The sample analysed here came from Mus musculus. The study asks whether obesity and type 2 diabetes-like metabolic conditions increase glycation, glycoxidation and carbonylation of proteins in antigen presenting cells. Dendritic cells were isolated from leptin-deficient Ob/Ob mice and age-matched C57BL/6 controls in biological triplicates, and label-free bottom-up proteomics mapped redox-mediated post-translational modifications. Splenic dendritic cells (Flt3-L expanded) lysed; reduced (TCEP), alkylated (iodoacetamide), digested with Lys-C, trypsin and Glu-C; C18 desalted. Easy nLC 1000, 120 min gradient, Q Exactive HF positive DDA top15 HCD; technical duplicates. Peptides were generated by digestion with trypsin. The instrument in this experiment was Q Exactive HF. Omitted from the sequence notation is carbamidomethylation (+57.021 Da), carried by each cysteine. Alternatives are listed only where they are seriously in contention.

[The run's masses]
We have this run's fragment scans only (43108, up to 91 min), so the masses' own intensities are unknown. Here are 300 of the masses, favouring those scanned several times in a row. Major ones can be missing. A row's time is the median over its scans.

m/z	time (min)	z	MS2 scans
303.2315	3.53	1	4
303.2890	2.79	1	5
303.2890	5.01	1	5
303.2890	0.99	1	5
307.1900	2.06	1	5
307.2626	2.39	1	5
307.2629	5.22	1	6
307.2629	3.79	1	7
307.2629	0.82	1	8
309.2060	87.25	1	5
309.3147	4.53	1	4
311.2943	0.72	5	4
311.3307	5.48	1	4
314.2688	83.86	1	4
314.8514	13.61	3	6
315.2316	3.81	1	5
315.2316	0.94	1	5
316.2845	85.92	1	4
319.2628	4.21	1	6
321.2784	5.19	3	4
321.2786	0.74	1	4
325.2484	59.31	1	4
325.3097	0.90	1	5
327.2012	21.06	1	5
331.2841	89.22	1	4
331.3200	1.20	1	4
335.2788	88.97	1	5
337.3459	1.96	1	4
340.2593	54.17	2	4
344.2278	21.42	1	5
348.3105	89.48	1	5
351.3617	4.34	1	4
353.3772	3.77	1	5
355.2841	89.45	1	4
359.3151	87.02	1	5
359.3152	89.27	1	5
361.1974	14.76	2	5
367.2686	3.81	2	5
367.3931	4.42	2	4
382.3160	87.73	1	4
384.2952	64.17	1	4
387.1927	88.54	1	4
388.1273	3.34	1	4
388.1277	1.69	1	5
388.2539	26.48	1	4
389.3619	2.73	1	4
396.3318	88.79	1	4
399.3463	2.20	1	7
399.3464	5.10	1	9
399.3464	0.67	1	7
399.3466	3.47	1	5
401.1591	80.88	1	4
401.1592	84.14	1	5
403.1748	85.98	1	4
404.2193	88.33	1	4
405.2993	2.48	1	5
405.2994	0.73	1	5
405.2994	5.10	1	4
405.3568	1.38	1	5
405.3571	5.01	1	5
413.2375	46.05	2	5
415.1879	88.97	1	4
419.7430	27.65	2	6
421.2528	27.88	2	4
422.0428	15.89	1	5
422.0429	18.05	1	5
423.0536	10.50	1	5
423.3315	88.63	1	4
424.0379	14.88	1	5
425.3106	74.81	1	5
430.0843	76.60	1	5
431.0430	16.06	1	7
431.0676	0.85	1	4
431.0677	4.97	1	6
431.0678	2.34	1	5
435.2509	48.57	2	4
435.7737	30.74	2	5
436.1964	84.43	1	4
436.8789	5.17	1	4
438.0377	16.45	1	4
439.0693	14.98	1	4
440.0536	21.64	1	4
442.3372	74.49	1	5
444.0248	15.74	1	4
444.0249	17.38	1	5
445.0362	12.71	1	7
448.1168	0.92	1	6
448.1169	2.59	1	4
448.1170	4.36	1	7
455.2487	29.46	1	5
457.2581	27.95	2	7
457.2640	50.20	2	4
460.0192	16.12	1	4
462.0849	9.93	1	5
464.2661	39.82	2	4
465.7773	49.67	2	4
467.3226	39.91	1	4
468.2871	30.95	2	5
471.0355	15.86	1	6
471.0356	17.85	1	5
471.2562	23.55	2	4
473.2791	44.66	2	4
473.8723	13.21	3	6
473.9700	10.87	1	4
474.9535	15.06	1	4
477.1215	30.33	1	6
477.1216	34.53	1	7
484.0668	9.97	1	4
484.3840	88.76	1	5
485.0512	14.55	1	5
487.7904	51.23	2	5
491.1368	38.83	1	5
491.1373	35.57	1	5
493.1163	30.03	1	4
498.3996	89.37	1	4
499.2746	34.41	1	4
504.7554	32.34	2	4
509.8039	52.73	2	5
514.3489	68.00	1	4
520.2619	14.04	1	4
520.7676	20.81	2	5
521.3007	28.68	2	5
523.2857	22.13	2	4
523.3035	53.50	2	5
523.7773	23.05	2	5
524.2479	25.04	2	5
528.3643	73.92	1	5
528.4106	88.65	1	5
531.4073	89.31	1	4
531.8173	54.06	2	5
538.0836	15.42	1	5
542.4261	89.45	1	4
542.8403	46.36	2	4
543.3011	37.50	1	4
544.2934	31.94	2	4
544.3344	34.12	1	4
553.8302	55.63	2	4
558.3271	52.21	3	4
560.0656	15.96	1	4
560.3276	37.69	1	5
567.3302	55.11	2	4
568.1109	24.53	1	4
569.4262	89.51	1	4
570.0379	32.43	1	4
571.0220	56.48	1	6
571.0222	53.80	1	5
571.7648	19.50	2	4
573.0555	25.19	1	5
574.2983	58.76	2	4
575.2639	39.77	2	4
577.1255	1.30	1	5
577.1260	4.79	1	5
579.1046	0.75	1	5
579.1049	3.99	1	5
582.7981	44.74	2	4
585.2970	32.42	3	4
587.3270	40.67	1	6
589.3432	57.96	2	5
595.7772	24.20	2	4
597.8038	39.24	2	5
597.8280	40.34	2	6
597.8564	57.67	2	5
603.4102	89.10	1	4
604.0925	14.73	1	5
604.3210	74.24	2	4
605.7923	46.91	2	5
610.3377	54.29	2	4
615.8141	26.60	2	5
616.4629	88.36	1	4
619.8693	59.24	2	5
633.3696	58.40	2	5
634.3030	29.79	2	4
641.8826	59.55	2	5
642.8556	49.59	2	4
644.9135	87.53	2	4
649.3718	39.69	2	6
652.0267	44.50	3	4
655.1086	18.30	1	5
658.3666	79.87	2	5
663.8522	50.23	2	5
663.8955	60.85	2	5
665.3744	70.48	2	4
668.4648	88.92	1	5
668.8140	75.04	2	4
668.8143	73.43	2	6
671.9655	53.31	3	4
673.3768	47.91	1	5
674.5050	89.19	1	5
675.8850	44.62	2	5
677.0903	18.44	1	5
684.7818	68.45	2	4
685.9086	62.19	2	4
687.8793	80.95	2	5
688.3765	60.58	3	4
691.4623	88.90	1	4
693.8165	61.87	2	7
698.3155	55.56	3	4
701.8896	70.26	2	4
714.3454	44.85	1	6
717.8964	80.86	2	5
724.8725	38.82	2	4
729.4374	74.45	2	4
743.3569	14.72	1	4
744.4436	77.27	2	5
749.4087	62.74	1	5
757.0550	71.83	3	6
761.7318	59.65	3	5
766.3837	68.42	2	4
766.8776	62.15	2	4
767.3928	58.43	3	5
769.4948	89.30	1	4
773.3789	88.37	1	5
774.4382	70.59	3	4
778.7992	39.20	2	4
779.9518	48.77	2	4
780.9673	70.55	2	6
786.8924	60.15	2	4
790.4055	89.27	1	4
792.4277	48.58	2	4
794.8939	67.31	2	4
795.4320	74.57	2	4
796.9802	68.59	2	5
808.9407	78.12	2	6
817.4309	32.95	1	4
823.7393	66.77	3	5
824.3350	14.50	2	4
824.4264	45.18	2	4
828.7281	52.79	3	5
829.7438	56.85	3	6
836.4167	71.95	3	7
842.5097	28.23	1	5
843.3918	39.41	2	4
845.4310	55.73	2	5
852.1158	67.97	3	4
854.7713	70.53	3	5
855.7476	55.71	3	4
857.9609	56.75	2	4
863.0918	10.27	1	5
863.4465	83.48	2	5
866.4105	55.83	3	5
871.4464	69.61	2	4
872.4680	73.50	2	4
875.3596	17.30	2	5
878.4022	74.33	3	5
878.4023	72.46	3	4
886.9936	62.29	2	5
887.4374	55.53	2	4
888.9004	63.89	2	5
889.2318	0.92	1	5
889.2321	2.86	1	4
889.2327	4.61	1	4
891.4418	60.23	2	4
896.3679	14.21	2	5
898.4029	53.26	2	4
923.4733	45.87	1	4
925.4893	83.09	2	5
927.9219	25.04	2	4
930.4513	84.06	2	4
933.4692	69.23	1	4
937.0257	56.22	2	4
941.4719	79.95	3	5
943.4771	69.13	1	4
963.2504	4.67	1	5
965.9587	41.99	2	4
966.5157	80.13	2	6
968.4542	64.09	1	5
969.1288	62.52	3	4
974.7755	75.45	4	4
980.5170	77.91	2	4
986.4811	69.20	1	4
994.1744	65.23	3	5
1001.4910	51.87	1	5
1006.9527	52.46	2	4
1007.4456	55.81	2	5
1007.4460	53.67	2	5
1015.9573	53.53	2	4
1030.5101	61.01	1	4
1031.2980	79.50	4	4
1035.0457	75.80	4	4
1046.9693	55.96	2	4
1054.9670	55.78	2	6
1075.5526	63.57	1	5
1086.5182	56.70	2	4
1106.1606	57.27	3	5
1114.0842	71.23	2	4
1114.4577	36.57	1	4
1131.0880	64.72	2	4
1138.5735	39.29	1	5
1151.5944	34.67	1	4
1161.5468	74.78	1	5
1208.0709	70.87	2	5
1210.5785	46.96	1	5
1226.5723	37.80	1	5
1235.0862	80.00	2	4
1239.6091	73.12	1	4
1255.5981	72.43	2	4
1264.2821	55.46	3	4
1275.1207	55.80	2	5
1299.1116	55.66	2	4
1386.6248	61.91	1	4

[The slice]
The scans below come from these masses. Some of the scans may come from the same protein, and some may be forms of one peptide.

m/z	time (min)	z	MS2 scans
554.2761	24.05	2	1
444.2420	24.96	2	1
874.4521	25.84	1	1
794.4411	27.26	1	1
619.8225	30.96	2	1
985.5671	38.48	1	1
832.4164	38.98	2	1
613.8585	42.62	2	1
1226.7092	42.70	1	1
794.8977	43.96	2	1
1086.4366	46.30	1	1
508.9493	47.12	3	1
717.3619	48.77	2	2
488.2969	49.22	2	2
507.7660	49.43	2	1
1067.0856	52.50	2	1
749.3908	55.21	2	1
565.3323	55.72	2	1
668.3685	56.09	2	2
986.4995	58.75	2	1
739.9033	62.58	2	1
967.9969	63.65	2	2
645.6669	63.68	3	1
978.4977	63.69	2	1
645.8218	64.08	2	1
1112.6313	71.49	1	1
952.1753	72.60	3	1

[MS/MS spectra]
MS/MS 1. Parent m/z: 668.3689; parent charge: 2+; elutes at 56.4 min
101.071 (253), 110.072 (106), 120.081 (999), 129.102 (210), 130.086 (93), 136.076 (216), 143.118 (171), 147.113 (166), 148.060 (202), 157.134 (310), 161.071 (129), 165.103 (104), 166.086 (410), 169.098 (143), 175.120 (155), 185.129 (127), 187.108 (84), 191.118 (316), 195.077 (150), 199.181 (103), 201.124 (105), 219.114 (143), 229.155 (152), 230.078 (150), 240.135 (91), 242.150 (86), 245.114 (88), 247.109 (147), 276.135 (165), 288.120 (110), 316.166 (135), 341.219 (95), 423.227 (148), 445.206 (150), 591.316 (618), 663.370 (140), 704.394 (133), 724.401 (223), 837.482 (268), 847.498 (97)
Suggested sequence: AFQSVVLPAFEK
Certainty: 80%
Lower-ranked matches: something else (confidence 20%)
Assignments: 147.11 [y1] | 423.23 [y3] | 591.32 [y5] | 704.39 [y6] | 219.11 [b2] | 129.10 [y1-H2O] | 130.09 [y1-NH3] | 191.12 [a2] | 316.17 [internal-PAF] | 445.21 [internal-PAFE] | 101.07 [immonium Q] | 120.08 [immonium F]

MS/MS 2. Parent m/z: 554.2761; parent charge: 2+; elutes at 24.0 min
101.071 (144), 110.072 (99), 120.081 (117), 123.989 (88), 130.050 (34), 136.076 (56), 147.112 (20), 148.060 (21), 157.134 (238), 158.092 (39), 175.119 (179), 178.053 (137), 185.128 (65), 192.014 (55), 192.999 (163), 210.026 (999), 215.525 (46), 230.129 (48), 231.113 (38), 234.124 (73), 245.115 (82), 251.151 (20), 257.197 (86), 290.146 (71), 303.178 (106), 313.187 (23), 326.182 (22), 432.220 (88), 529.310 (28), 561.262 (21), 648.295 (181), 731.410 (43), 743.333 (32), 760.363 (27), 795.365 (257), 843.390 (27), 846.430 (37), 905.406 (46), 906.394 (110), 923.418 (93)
Suggested sequence: AIQFSEEQR
Certainty: 99%
Lower-ranked matches: none close
Assignments: 175.12 [y1] | 303.18 [y2] | 432.22 [y3] | 561.26 [y4] | 648.30 [y5] | 795.37 [y6] | 923.42 [y7] | 185.13 [b2] | 313.19 [b3] | 158.09 [y1-NH3] | 905.41 [y7-H2O] | 906.39 [y7-NH3] | 157.13 [a2] | 101.07 [immonium Q] | 120.08 [immonium F]

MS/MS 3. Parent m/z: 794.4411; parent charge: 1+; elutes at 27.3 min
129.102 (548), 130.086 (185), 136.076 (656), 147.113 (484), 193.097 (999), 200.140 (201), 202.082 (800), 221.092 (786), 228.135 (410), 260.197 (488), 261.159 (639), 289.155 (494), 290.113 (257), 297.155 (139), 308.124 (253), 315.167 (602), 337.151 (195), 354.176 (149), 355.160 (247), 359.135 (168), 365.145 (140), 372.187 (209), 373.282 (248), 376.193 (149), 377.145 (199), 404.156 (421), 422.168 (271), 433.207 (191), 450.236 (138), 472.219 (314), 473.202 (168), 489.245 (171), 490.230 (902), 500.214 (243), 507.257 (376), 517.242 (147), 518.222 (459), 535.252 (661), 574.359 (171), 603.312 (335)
Suggested sequence: GYSNLLK
Certainty: 99%
Lower-ranked matches: none close
Assignments: 147.11 [y1] | 260.20 [y2] | 373.28 [y3] | 574.36 [y5] | 221.09 [b2] | 308.12 [b3] | 422.17 [b4] | 535.25 [b5] | 129.10 [y1-H2O] | 404.16 [b4-H2O] | 517.24 [b5-H2O] | 518.22 [b5-NH3] | 193.10 [a2] | 507.26 [a5] | 200.14 [internal-NL-CO] | 202.08 [internal-SN] | 228.14 [internal-NL] | 297.16 [internal-SNL-H2O] | 315.17 [internal-SNL] | 365.15 [internal-YSN] | 136.08 [immonium Y]

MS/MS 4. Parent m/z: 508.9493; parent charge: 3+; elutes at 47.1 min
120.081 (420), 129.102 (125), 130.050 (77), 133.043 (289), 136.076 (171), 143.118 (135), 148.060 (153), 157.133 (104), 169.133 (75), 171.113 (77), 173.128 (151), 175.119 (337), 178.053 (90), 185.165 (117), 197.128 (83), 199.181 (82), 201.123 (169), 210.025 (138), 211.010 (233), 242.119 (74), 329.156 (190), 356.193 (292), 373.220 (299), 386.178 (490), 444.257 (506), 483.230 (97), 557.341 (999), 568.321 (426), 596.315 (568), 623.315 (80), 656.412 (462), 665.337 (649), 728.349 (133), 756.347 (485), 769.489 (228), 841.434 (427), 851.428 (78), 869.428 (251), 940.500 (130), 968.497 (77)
Suggested sequence: RGDGPICLVLAPTR
Certainty: 99%
Lower-ranked matches: none close
Assignments: 175.12 [y1] | 373.22 [y3] | 444.26 [y4] | 557.34 [y5] | 656.41 [y6] | 769.49 [y7] | 329.16 [b3] | 386.18 [b4] | 483.23 [b5] | 242.12 [b5++] | 596.32 [b6] | 756.35 [b7] | 869.43 [b8] | 968.50 [b9] | 356.19 [y3-NH3] | 568.32 [a6] | 728.35 [a7] | 841.43 [a8] | 940.50 [a9] | 133.04 [immonium C(cam)]

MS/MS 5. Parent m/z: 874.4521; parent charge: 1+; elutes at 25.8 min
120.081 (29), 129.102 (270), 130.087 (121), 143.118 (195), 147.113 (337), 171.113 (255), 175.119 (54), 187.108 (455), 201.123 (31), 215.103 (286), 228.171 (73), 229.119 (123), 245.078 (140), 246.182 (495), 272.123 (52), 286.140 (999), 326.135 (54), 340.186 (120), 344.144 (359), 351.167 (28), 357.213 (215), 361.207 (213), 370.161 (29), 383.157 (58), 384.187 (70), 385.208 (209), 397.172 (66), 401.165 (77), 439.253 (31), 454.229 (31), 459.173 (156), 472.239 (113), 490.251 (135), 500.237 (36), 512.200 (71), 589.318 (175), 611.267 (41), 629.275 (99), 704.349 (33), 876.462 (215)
Suggested sequence: GLDVEDVK
Certainty: 99%
Lower-ranked matches: none close
Assignments: 147.11 [y1] | 246.18 [y2] | 361.21 [y3] | 490.25 [y4] | 589.32 [y5] | 704.35 [y6] | 171.11 [b2] | 286.14 [b3] | 385.21 [b4] | 629.28 [b6] | 129.10 [y1-H2O] | 228.17 [y2-H2O] | 472.24 [y4-H2O] | 611.27 [b6-H2O] | 143.12 [a2] | 357.21 [a4] | 187.11 [internal-DV-CO] | 201.12 [internal-LD-CO] | 215.10 [internal-DV] | 229.12 [internal-LD] | 245.08 [internal-ED] | 326.14 [internal-DVE-H2O] | 344.14 [internal-DVE] | 459.17 [internal-DVED]

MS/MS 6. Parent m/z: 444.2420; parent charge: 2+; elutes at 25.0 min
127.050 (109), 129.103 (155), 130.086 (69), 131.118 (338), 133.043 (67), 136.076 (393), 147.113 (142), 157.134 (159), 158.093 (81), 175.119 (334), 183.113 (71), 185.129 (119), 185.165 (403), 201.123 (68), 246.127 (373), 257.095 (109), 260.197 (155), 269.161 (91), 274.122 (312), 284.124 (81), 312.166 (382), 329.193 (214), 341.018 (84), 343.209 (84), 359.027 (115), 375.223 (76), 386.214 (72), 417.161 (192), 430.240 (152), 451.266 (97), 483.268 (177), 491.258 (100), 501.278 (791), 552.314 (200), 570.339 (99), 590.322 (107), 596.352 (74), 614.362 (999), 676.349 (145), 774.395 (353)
Suggested sequence: ICIATPGR
Certainty: 99%
Lower-ranked matches: none close
Assignments: 175.12 [y1] | 329.19 [y3] | 430.24 [y4] | 501.28 [y5] | 614.36 [y6] | 774.40 [y7] | 274.12 [b2] | 158.09 [y1-NH3] | 312.17 [y3-NH3] | 483.27 [y5-H2O] | 596.35 [y6-H2O] | 246.13 [a2] | 157.13 [internal-IA-CO] | 185.13 [internal-IA] | 133.04 [immonium C(cam)]

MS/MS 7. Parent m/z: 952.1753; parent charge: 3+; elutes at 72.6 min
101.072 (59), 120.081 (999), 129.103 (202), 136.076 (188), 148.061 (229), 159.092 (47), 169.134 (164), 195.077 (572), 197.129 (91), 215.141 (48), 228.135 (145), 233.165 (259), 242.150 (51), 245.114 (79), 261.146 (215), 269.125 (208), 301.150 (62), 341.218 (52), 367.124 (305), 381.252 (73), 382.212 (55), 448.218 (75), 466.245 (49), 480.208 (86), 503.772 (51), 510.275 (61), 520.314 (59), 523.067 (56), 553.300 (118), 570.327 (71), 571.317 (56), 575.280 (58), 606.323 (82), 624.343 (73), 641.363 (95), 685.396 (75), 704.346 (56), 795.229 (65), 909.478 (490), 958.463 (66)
Suggested sequence: LGGLTQAPGNPVLAVQINQDKNFAFLE
Certainty: 90%
Lower-ranked matches: none close
Assignments: 148.06 [y1] | 261.15 [y2] | 228.14 [b3] | 341.22 [b4] | 570.33 [b6] | 641.36 [b7] | 909.48 [b10] | 553.30 [b6-NH3] | 624.34 [b7-NH3] | 169.13 [internal-PV-CO] | 197.13 [internal-PV] | 215.14 [internal-LT] | 242.15 [internal-QI] | 269.13 [internal-PGN] | 301.15 [internal-TQA] | 381.25 [internal-PVLA] | 101.07 [immonium Q] | 120.08 [immonium F]

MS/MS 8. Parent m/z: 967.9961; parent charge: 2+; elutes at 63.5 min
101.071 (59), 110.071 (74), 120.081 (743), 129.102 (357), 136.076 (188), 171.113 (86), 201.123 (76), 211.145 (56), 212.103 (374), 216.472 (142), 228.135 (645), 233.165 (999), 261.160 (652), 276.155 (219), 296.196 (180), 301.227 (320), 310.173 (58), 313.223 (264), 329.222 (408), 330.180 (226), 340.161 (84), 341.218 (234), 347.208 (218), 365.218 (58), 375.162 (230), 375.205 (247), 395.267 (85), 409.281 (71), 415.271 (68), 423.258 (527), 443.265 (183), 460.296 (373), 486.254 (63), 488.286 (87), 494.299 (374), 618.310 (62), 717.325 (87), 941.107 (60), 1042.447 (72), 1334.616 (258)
Suggested sequence: LFIGGLPNYLNDDQVKE
Certainty: 80%
Lower-ranked matches: something else (confidence 20%)
Assignments: 276.16 [y2] | 618.31 [y5] | 1334.62 [y11] | 261.16 [b2] | 488.29 [b5] | 486.25 [y4-NH3] | 233.17 [a2] | 228.14 [internal-IGG] | 341.22 [internal-IGGL] | 375.21 [internal-FIGG] | 717.33 [internal-PNYLND] | 101.07 [immonium Q] | 120.08 [immonium F] | 136.08 [immonium Y]

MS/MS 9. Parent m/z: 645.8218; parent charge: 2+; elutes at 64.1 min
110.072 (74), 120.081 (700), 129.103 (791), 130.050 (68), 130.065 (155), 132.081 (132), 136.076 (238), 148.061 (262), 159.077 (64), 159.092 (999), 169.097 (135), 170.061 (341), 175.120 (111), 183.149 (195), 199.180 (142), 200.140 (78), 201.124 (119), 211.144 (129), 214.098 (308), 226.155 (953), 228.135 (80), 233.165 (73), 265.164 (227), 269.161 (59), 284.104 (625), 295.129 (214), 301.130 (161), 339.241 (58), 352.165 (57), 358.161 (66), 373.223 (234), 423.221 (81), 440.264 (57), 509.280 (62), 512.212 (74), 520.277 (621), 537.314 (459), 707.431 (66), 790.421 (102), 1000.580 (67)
Suggested sequence: WNLDELPKFE
Certainty: 99%
Lower-ranked matches: none close
Assignments: 148.06 [y1] | 295.13 [y2] | 423.22 [y3] | 520.28 [y4] | 301.13 [b2] | 130.05 [y1-H2O] | 284.10 [b2-NH3] | 512.21 [b4-NH3] | 183.15 [internal-LP-CO] | 200.14 [internal-NL-CO] | 211.14 [internal-LP] | 226.16 [internal-PK] | 228.14 [internal-NL] | 339.24 [internal-LPK] | 358.16 [internal-LDE] | 373.22 [internal-PKF] | 120.08 [immonium F] | 159.09 [immonium W]

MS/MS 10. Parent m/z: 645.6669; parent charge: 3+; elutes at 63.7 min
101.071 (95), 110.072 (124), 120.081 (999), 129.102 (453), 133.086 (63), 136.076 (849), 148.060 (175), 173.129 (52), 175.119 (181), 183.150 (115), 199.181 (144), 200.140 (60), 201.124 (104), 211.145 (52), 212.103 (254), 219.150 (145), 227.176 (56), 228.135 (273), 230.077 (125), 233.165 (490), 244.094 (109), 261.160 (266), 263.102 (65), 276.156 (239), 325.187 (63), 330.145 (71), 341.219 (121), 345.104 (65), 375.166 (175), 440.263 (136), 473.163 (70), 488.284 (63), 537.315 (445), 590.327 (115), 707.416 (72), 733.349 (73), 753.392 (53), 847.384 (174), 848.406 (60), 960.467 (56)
Suggested sequence: LFIGGLPNYLNDDQVKE
Certainty: 90%
Lower-ranked matches: none close
Assignments: 148.06 [y1] | 276.16 [y2] | 733.35 [y6] | 847.38 [y7] | 960.47 [y8] | 261.16 [b2] | 488.28 [b5] | 233.17 [a2] | 183.15 [internal-LP-CO] | 200.14 [internal-LN-CO] | 211.15 [internal-LP] | 212.10 [internal-PN] | 228.14 [internal-LN] | 230.08 [internal-ND] | 244.09 [internal-DQ] | 325.19 [internal-LPN] | 341.22 [internal-IGGL] | 345.10 [internal-NDD] | 375.17 [internal-PNY] | 473.16 [internal-NDDQ] | 101.07 [immonium Q] | 120.08 [immonium F] | 136.08 [immonium Y]

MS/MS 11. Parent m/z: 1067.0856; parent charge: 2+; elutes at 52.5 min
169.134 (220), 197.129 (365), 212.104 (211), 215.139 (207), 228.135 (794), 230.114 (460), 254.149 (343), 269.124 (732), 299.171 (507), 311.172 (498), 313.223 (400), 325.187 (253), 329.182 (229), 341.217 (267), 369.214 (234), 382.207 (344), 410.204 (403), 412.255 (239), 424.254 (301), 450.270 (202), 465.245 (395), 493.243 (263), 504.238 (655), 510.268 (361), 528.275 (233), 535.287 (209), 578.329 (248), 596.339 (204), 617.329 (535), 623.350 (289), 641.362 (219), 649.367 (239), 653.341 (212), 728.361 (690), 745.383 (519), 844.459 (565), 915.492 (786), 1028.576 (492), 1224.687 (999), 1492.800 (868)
Relative to scan 7, the neutral mass is about 721.35 Da lighter. The peaks in common include scan 7's b3, b4 and b7.
Suggested sequence: LGGLTQAPGNPVLAVQINQDK
Certainty: 99%
Lower-ranked matches: none close
Assignments: 504.24 [y4] | 617.33 [y5] | 745.38 [y6] | 844.46 [y7] | 915.49 [y8] | 1028.58 [y9] | 1224.69 [y11] | 1492.80 [y14] | 228.14 [b3] | 341.22 [b4] | 641.36 [b7] | 728.36 [y6-NH3] | 424.25 [b5-H2O] | 623.35 [b7-H2O] | 313.22 [a4] | 169.13 [internal-PV-CO] | 197.13 [internal-PV] | 212.10 [internal-NP] | 215.14 [internal-LT] | 230.11 [internal-TQ] | 269.12 [internal-PGN] | 299.17 [internal-AVQ] | 311.17 [internal-NPV] | 329.18 [internal-GGLT] | 412.26 [internal-LAVQ] | 465.25 [internal-PGNPV] | 578.33 [internal-PGNPVL]

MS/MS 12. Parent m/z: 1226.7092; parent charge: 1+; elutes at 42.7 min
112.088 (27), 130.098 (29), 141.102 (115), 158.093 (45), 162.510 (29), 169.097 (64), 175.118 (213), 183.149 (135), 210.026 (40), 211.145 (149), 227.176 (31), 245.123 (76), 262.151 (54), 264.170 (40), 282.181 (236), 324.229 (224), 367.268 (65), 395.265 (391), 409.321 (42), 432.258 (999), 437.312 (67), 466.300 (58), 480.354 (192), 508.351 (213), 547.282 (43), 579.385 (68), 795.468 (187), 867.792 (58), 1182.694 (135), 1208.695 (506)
Suggested sequence: APILIATDVASR
Certainty: 99%
Lower-ranked matches: none close
Assignments: 175.12 [y1] | 262.15 [y2] | 432.26 [y4] | 547.28 [y5] | 169.10 [b2] | 282.18 [b3] | 395.27 [b4] | 508.35 [b5] | 579.39 [b6] | 795.47 [b8] | 141.10 [a2] | 367.27 [a4] | 480.35 [a5] | 1208.70 [precursor-H2O] | 183.15 [internal-PI-CO] | 211.15 [internal-PI] | 227.18 [internal-IL] | 324.23 [internal-PIL] | 437.31 [internal-PILI] | 112.09 [immonium R-NH3]

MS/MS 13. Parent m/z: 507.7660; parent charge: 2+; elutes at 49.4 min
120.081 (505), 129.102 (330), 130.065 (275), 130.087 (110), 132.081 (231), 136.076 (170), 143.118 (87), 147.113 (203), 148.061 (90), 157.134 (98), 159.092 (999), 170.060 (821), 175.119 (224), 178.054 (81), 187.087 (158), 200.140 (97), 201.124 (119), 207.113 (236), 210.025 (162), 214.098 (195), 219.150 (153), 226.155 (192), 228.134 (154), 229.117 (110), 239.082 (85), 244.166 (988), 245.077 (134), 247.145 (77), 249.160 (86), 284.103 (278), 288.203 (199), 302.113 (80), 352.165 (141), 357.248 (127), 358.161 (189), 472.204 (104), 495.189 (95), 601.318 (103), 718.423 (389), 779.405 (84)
Suggested sequence: WNLDELPK
Certainty: 99%
Lower-ranked matches: none close
Assignments: 147.11 [y1] | 244.17 [y2] | 357.25 [y3] | 601.32 [y5] | 129.10 [y1-H2O] | 130.09 [y1-NH3] | 226.16 [y2-H2O] | 284.10 [b2-NH3] | 358.16 [internal-LDE] | 472.20 [internal-NLDE] | 159.09 [immonium W]

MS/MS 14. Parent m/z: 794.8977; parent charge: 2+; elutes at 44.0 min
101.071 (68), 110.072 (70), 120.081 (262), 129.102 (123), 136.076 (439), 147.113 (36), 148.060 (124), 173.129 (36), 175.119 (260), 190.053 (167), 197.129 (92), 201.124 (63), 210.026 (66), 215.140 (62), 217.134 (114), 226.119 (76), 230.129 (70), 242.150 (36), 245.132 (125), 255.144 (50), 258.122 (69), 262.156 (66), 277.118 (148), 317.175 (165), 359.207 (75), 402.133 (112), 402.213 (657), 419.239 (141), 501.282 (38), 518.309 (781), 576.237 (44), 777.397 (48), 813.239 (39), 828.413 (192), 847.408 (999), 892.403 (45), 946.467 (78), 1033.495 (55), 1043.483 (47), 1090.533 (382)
Suggested sequence: WAAGLGSVPGSYGNPR
Certainty: 90%
Lower-ranked matches: none close
Assignments: 175.12 [y1] | 847.41 [y8] | 946.47 [y9] | 1033.50 [y10] | 1090.53 [y11] | 258.12 [b2] | 255.14 [y2-NH3] | 230.13 [a2] | 242.15 [internal-AGL] | 576.24 [internal-PGSYGN] | 136.08 [immonium Y]

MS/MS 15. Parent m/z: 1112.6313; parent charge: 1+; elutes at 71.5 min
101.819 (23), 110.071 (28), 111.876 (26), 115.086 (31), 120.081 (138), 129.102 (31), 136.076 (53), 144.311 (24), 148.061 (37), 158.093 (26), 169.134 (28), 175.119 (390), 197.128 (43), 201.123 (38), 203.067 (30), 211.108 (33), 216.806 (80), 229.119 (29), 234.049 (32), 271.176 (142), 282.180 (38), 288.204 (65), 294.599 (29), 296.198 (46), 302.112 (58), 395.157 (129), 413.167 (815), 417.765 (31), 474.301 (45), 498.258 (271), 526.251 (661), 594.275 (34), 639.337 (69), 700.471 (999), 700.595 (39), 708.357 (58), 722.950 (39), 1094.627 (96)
Suggested sequence: (pyro)-QVSDLISVLR
Certainty: 99%
Lower-ranked matches: none close
Assignments: 175.12 [y1] | 288.20 [y2] | 474.30 [y4] | 700.47 [y6] | 211.11 [b2] | 413.17 [b4] | 526.25 [b5] | 639.34 [b6] | 708.36 [b7-H2O] | 498.26 [a5] | 1094.63 [precursor-H2O] | 201.12 [internal-IS] | 203.07 [internal-SD] | 229.12 [internal-DL]

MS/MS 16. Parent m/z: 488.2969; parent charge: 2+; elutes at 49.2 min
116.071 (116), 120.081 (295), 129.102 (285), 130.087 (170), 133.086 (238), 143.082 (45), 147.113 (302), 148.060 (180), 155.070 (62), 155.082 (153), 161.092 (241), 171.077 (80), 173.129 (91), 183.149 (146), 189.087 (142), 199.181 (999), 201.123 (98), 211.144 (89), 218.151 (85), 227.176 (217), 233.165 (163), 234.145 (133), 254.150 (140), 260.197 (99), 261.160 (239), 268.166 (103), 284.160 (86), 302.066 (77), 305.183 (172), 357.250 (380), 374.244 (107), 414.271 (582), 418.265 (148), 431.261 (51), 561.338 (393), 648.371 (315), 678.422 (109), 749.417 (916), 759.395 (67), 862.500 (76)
Suggested sequence: LLTSFGPLK
Certainty: 99%
Lower-ranked matches: none close
Assignments: 147.11 [y1] | 260.20 [y2] | 357.25 [y3] | 414.27 [y4] | 561.34 [y5] | 648.37 [y6] | 749.42 [y7] | 862.50 [y8] | 227.18 [b2] | 129.10 [y1-H2O] | 130.09 [y1-NH3] | 199.18 [a2] | 155.08 [internal-GP] | 161.09 [internal-TS-CO] | 171.08 [internal-TS-H2O] | 183.15 [internal-PL-CO] | 189.09 [internal-TS] | 211.14 [internal-PL] | 268.17 [internal-GPL] | 120.08 [immonium F]

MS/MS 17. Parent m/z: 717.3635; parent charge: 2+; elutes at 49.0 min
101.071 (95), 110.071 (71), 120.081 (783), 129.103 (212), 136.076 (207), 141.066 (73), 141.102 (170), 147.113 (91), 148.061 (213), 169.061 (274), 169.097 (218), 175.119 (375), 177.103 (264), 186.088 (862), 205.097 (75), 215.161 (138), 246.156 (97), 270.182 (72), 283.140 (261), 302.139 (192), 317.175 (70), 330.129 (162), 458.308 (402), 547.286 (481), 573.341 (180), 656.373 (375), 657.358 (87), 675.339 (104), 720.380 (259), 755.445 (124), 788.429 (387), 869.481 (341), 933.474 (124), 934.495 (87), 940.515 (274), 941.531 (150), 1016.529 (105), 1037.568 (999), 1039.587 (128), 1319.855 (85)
Suggested sequence: ANFPANVM(ox)DVIAR
Certainty: 99%
Lower-ranked matches: none close
Assignments: 175.12 [y1] | 246.16 [y2] | 458.31 [y4] | 573.34 [y5] | 720.38 [y6] | 933.47 [y8] | 186.09 [b2] | 656.37 [y6-CH4SO] | 755.45 [y7-CH4SO] | 869.48 [y8-CH4SO] | 169.06 [b2-NH3] | 283.14 [internal-PAN] | 120.08 [immonium F]

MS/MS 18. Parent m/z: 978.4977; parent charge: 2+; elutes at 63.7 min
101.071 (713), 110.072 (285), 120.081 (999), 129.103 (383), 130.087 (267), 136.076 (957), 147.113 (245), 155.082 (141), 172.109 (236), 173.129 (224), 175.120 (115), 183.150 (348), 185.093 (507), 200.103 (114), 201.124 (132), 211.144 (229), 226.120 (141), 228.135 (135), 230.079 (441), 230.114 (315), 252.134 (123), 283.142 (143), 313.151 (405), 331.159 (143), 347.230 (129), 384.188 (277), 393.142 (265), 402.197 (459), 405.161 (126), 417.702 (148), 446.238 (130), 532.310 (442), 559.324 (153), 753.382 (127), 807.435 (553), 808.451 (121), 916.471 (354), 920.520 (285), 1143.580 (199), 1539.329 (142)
Suggested sequence: TTQAMAFDGIIFQGQSLK
Certainty: 90%
Lower-ranked matches: none close
Assignments: 147.11 [y1] | 347.23 [y3] | 532.31 [y5] | 807.44 [y7] | 920.52 [y8] | 331.16 [b3] | 402.20 [b4] | 129.10 [y1-H2O] | 130.09 [y1-NH3] | 185.09 [b2-H2O] | 313.15 [b3-H2O] | 384.19 [b4-H2O] | 172.11 [internal-QA-CO] | 173.13 [internal-SL-CO] | 200.10 [internal-QA] | 201.12 [internal-SL] | 230.11 [internal-TQ] | 446.24 [internal-IFQG] | 101.07 [immonium Q] | 120.08 [immonium F]

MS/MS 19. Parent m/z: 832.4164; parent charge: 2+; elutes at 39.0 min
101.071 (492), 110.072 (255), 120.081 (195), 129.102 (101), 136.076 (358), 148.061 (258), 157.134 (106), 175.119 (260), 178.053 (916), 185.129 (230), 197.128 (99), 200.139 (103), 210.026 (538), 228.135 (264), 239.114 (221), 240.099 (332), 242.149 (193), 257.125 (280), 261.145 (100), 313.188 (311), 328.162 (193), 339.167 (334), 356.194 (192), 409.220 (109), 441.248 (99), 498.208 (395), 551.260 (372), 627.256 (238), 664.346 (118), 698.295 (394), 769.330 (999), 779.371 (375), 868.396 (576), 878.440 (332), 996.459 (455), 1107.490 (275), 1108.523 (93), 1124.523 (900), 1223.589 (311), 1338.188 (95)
Suggested sequence: LAQQVQQVAAEYCR
Certainty: 99%
Lower-ranked matches: none close
Assignments: 175.12 [y1] | 498.21 [y3] | 627.26 [y4] | 698.30 [y5] | 769.33 [y6] | 868.40 [y7] | 996.46 [y8] | 1124.52 [y9] | 1223.59 [y10] | 185.13 [b2] | 313.19 [b3] | 441.25 [b4] | 1107.49 [y9-NH3] | 157.13 [a2] | 200.14 [internal-QV-CO] | 228.14 [internal-QV] | 242.15 [internal-VAA] | 257.13 [internal-QQ] | 328.16 [internal-AQQ] | 356.19 [internal-QQV] | 101.07 [immonium Q] | 136.08 [immonium Y]

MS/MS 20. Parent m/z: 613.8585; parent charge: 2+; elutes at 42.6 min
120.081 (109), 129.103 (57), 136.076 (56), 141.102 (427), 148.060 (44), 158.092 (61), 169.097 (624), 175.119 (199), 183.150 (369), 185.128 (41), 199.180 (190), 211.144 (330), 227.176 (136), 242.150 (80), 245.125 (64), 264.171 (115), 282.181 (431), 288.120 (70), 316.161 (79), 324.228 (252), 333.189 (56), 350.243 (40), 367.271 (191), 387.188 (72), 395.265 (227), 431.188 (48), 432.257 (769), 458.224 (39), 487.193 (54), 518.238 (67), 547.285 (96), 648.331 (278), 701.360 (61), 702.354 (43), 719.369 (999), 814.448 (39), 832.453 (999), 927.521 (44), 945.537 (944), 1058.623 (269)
Same neutral mass as scan 12, in a different charge state and at about the same time. The peaks in common include scan 12's b2, b3, b4, y1, y4 and y5.
Suggested sequence: APILIATDVASR
Certainty: 99%
Lower-ranked matches: none close
Assignments: 175.12 [y1] | 333.19 [y3] | 432.26 [y4] | 547.29 [y5] | 648.33 [y6] | 719.37 [y7] | 832.45 [y8] | 945.54 [y9] | 1058.62 [y10] | 169.10 [b2] | 282.18 [b3] | 395.27 [b4] | 158.09 [y1-NH3] | 245.13 [y2-NH3] | 316.16 [y3-NH3] | 701.36 [y7-H2O] | 814.45 [y8-H2O] | 927.52 [y9-H2O] | 264.17 [b3-H2O] | 141.10 [a2] | 367.27 [a4] | 183.15 [internal-PI-CO] | 185.13 [internal-IA] | 199.18 [internal-IL-CO] | 211.14 [internal-PI] | 227.18 [internal-IL] | 288.12 [internal-ATD] | 324.23 [internal-PIL] | 387.19 [internal-ATDV]

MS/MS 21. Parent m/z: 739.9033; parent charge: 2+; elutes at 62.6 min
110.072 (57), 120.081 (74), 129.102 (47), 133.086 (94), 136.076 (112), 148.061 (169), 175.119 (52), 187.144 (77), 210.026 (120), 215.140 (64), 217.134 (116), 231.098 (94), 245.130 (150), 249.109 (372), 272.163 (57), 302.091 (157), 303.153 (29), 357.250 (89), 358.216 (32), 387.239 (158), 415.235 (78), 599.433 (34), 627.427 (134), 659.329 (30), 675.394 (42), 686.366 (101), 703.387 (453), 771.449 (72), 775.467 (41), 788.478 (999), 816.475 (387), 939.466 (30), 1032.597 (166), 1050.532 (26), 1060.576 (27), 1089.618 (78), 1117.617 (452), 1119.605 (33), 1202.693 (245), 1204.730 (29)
Suggested sequence: RLYVGNIPFGITE
Certainty: 99%
Lower-ranked matches: none close
Assignments: 148.06 [y1] | 249.11 [y2] | 703.39 [b6] | 816.48 [b7] | 1117.62 [b10] | 231.10 [y2-H2O] | 686.37 [b6-NH3] | 675.39 [a6] | 788.48 [a7] | 1089.62 [a10] | 187.14 [internal-IT-CO] | 215.14 [internal-IT] | 217.13 [internal-PF-CO] | 245.13 [internal-PF] | 272.16 [internal-GIT] | 358.22 [internal-IPF] | 415.24 [internal-IPFG] | 120.08 [immonium F] | 136.08 [immonium Y]

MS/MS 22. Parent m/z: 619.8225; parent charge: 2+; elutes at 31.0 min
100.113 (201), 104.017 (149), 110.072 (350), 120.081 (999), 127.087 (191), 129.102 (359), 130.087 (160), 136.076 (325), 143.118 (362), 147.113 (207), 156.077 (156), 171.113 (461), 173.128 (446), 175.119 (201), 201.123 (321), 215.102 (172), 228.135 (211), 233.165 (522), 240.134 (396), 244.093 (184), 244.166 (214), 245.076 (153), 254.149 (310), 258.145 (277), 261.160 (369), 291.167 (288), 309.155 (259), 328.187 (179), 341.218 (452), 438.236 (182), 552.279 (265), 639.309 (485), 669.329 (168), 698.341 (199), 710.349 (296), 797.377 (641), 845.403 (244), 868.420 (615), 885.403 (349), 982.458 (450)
Suggested sequence: VASLASASGGFGSK
Certainty: 99%
Lower-ranked matches: none close
Assignments: 147.11 [y1] | 291.17 [y3] | 438.24 [y4] | 552.28 [y6] | 639.31 [y7] | 710.35 [y8] | 797.38 [y9] | 868.42 [y10] | 171.11 [b2] | 258.15 [b3] | 129.10 [y1-H2O] | 130.09 [y1-NH3] | 240.13 [b3-H2O] | 143.12 [a2] | 173.13 [internal-SL-CO] | 201.12 [internal-SL] | 120.08 [immonium F]

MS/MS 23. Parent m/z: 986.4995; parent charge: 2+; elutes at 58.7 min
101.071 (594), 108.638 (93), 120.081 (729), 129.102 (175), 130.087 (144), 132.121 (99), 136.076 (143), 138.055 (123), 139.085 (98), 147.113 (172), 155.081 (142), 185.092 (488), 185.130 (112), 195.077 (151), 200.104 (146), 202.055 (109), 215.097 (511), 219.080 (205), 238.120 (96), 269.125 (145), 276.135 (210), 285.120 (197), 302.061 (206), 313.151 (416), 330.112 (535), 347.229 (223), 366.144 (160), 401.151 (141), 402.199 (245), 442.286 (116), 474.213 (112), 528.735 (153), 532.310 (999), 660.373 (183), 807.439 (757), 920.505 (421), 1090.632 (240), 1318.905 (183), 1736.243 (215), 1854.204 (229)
Against scan 18, the neutral mass is about 16.00 Da heavier. The peaks in common include scan 18's b4, y1, y3, y5 and y7.
Suggested sequence: TTQAM(ox)AFDGIIFQGQSLK
Certainty: 90%
Lower-ranked matches: none close
Assignments: 147.11 [y1] | 347.23 [y3] | 532.31 [y5] | 660.37 [y6] | 807.44 [y7] | 1090.63 [y10] | 402.20 [b4] | 129.10 [y1-H2O] | 130.09 [y1-NH3] | 185.09 [b2-H2O] | 313.15 [b3-H2O] | 200.10 [internal-QA] | 219.08 [internal-AM(ox)] | 276.14 [internal-FQ] | 101.07 [immonium Q] | 120.08 [immonium F]

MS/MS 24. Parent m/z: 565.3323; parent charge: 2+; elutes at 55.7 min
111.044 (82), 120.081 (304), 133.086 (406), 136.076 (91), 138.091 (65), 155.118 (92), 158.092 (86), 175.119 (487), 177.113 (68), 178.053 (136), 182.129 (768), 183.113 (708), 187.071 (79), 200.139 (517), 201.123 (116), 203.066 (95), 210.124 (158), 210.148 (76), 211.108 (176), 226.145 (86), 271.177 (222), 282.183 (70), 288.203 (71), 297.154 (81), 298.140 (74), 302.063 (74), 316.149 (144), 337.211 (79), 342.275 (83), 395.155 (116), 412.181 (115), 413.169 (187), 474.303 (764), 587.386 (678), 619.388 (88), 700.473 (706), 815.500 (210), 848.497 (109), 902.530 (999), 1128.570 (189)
Compared with scan 15, the neutral mass is about 17.03 Da heavier. The peaks in common include that scan's y1, y2, y4 and y6.
Suggested sequence: QVSDLISVLR
Certainty: 99%
Lower-ranked matches: none close
Assignments: 175.12 [y1] | 288.20 [y2] | 474.30 [y4] | 587.39 [y5] | 700.47 [y6] | 815.50 [y7] | 902.53 [y8] | 158.09 [y1-NH3] | 271.18 [y2-NH3] | 210.12 [b2-H2O] | 211.11 [b2-NH3] | 297.15 [b3-H2O] | 298.14 [b3-NH3] | 412.18 [b4-H2O] | 413.17 [b4-NH3] | 200.14 [a2] | 183.11 [internal-IS-H2O] | 201.12 [internal-IS] | 203.07 [internal-SD] | 316.15 [internal-SDL]

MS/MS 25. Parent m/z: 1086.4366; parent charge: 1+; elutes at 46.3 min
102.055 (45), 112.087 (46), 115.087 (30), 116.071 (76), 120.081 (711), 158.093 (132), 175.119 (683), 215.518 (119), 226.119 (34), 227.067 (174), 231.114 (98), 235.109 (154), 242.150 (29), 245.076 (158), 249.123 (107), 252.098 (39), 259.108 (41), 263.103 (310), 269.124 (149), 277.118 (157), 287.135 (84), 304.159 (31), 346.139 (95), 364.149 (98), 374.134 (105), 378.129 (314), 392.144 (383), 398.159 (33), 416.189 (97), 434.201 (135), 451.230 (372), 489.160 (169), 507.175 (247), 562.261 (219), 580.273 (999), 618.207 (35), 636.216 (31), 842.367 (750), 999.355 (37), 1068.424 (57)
Suggested sequence: (ac)-SDFDEFER
Certainty: 99%
Lower-ranked matches: none close
Assignments: 175.12 [y1] | 304.16 [y2] | 451.23 [y3] | 580.27 [y4] | 842.37 [y6] | 245.08 [b2] | 392.14 [b3] | 507.18 [b4] | 636.22 [b5] | 562.26 [y4-H2O] | 489.16 [b4-H2O] | 618.21 [b5-H2O] | 102.06 [a1] | 364.15 [a3] | 1068.42 [precursor-H2O] | 235.11 [internal-DF-CO] | 249.12 [internal-EF-CO] | 259.11 [internal-EF-H2O] | 263.10 [internal-DF] | 277.12 [internal-EF] | 378.13 [internal-DFD] | 112.09 [immonium R-NH3] | 120.08 [immonium F]

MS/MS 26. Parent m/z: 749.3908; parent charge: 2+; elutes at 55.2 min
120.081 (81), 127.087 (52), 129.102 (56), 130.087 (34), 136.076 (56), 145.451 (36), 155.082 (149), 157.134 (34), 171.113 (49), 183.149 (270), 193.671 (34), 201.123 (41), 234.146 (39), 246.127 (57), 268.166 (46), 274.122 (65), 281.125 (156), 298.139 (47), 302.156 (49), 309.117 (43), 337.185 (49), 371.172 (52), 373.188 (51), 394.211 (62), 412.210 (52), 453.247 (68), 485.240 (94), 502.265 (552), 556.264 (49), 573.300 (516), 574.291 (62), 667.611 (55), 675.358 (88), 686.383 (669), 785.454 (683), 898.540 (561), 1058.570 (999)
Suggested sequence: GDGPICLVLAPTRE
Certainty: 90%
Lower-ranked matches: none close
Assignments: 502.27 [y4] | 573.30 [y5] | 686.38 [y6] | 785.45 [y7] | 898.54 [y8] | 1058.57 [y9] | 485.24 [y4-NH3] | 309.12 [b4-H2O] | 127.09 [internal-GP-CO] | 155.08 [internal-GP] | 246.13 [internal-IC-CO] | 268.17 [internal-GPI] | 274.12 [internal-IC]

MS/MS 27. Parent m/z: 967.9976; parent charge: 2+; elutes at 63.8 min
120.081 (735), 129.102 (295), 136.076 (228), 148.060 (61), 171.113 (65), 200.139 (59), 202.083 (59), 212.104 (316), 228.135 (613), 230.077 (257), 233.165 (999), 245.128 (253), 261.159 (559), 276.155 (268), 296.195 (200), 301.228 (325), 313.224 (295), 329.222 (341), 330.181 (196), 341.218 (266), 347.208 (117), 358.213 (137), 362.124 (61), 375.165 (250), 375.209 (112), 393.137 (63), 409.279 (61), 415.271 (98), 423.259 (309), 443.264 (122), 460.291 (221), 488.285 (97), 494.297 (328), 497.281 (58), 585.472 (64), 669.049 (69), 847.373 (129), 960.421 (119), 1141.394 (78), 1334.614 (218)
The same neutral mass as scan 10, in a different charge state and at about the same time. The peaks in common include scan 10's b2, b5, y1, y2 and y7.
Suggested sequence: LFIGGLPNYLNDDQVKE
Certainty: 90%
Lower-ranked matches: none close
Assignments: 148.06 [y1] | 276.16 [y2] | 847.37 [y7] | 1334.61 [y11] | 261.16 [b2] | 488.29 [b5] | 233.17 [a2] | 460.29 [a5] | 228.14 [internal-IGG] | 341.22 [internal-IGGL] | 375.17 [internal-PNY] | 120.08 [immonium F] | 136.08 [immonium Y]

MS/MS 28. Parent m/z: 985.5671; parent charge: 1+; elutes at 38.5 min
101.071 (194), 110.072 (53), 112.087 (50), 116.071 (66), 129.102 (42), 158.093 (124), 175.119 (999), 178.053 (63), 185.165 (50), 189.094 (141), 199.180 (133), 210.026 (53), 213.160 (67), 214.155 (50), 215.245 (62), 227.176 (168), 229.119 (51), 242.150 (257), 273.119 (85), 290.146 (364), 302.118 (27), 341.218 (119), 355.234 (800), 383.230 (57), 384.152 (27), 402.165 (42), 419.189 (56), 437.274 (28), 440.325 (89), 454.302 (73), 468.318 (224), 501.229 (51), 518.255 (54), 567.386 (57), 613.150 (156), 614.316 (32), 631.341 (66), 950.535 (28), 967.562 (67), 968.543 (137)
Suggested sequence: LLQLVEDR
Certainty: 99%
Lower-ranked matches: none close
Assignments: 175.12 [y1] | 290.15 [y2] | 419.19 [y3] | 518.26 [y4] | 631.34 [y5] | 227.18 [b2] | 355.23 [b3] | 468.32 [b4] | 567.39 [b5] | 501.23 [y4-NH3] | 614.32 [y5-NH3] | 199.18 [a2] | 440.33 [a4] | 967.56 [precursor-H2O] | 968.54 [precursor-NH3] | 185.17 [internal-LV-CO] | 213.16 [internal-LV] | 214.16 [internal-LQ-CO] | 229.12 [internal-VE] | 242.15 [internal-LQ] | 341.22 [internal-QLV] | 454.30 [internal-LQLV] | 101.07 [immonium Q] | 112.09 [immonium R-NH3]

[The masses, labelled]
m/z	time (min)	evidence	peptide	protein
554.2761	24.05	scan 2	AIQFSEEQR	Xrcc5
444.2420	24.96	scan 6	ICIATPGR	Ddx5 (or a close relative)
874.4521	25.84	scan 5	GLDVEDVK	Ddx5 (or a close relative)
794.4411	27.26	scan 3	GYSNLLK	Ddx5
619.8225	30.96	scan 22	VASLASASGGFGSK	Edc4
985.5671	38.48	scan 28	LLQLVEDR	Ddx5
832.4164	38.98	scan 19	LAQQVQQVAAEYCR	Ddx5
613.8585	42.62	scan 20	APILIATDVASR	Ddx5 (or a close relative)
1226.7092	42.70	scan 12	APILIATDVASR	Ddx5 (or a close relative)
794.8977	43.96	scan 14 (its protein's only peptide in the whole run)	WAAGLGSVPGSYGNPR	Cd19 (rests on one peptide)
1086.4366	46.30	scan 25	(ac)-SDFDEFER	U2af2
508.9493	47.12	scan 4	RGDGPICLVLAPTR	Ddx5 (or a close relative)
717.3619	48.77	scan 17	ANFPANVM(ox)DVIAR	Ddx5
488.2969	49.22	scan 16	LLTSFGPLK	U2af2
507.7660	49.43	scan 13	WNLDELPK	Ddx5
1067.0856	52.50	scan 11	LGGLTQAPGNPVLAVQINQDK	U2af2
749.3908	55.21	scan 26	GDGPICLVLAPTRE	Ddx5 (or a close relative)
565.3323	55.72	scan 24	QVSDLISVLR	Ddx5
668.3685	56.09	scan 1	AFQSVVLPAFEK (uncertain)	Edc4, if the peptide is right
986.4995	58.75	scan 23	TTQAM(ox)AFDGIIFQGQSLK	U2af2
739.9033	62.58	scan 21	RLYVGNIPFGITE	U2af2
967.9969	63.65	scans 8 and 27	LFIGGLPNYLNDDQVKE	U2af2
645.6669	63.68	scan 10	LFIGGLPNYLNDDQVKE	U2af2
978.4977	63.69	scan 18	TTQAMAFDGIIFQGQSLK	U2af2
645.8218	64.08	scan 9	WNLDELPKFE	Ddx5
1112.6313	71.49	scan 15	(pyro)-QVSDLISVLR	Ddx5
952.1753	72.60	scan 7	LGGLTQAPGNPVLAVQINQDKNFAFLE	U2af2

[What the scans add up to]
- Scans 3, 4, 5, 6, 9, 12, 13, 15, 17, 19, 20, 24, 26 and 28: 12 peptides of Probable ATP-dependent RNA helicase DDX5 (Ddx5, Q61656). These scans cover residues 46-55, 99-111, 164-192, 220-227, 392-411, 452-461, 471-478 and 517-523 of its 614 residues. 5 of the peptides could also come from a close relative.
- Scans 7, 10, 11, 16, 18, 21, 23, 25 and 27: 7 peptides of Splicing factor U2AF 65 kDa subunit (U2af2, P26369). These scans cover residues 2-9, 150-162, 175-201, 208-225 and 261-286 of its 475 residues. Scan 8 may belong here too.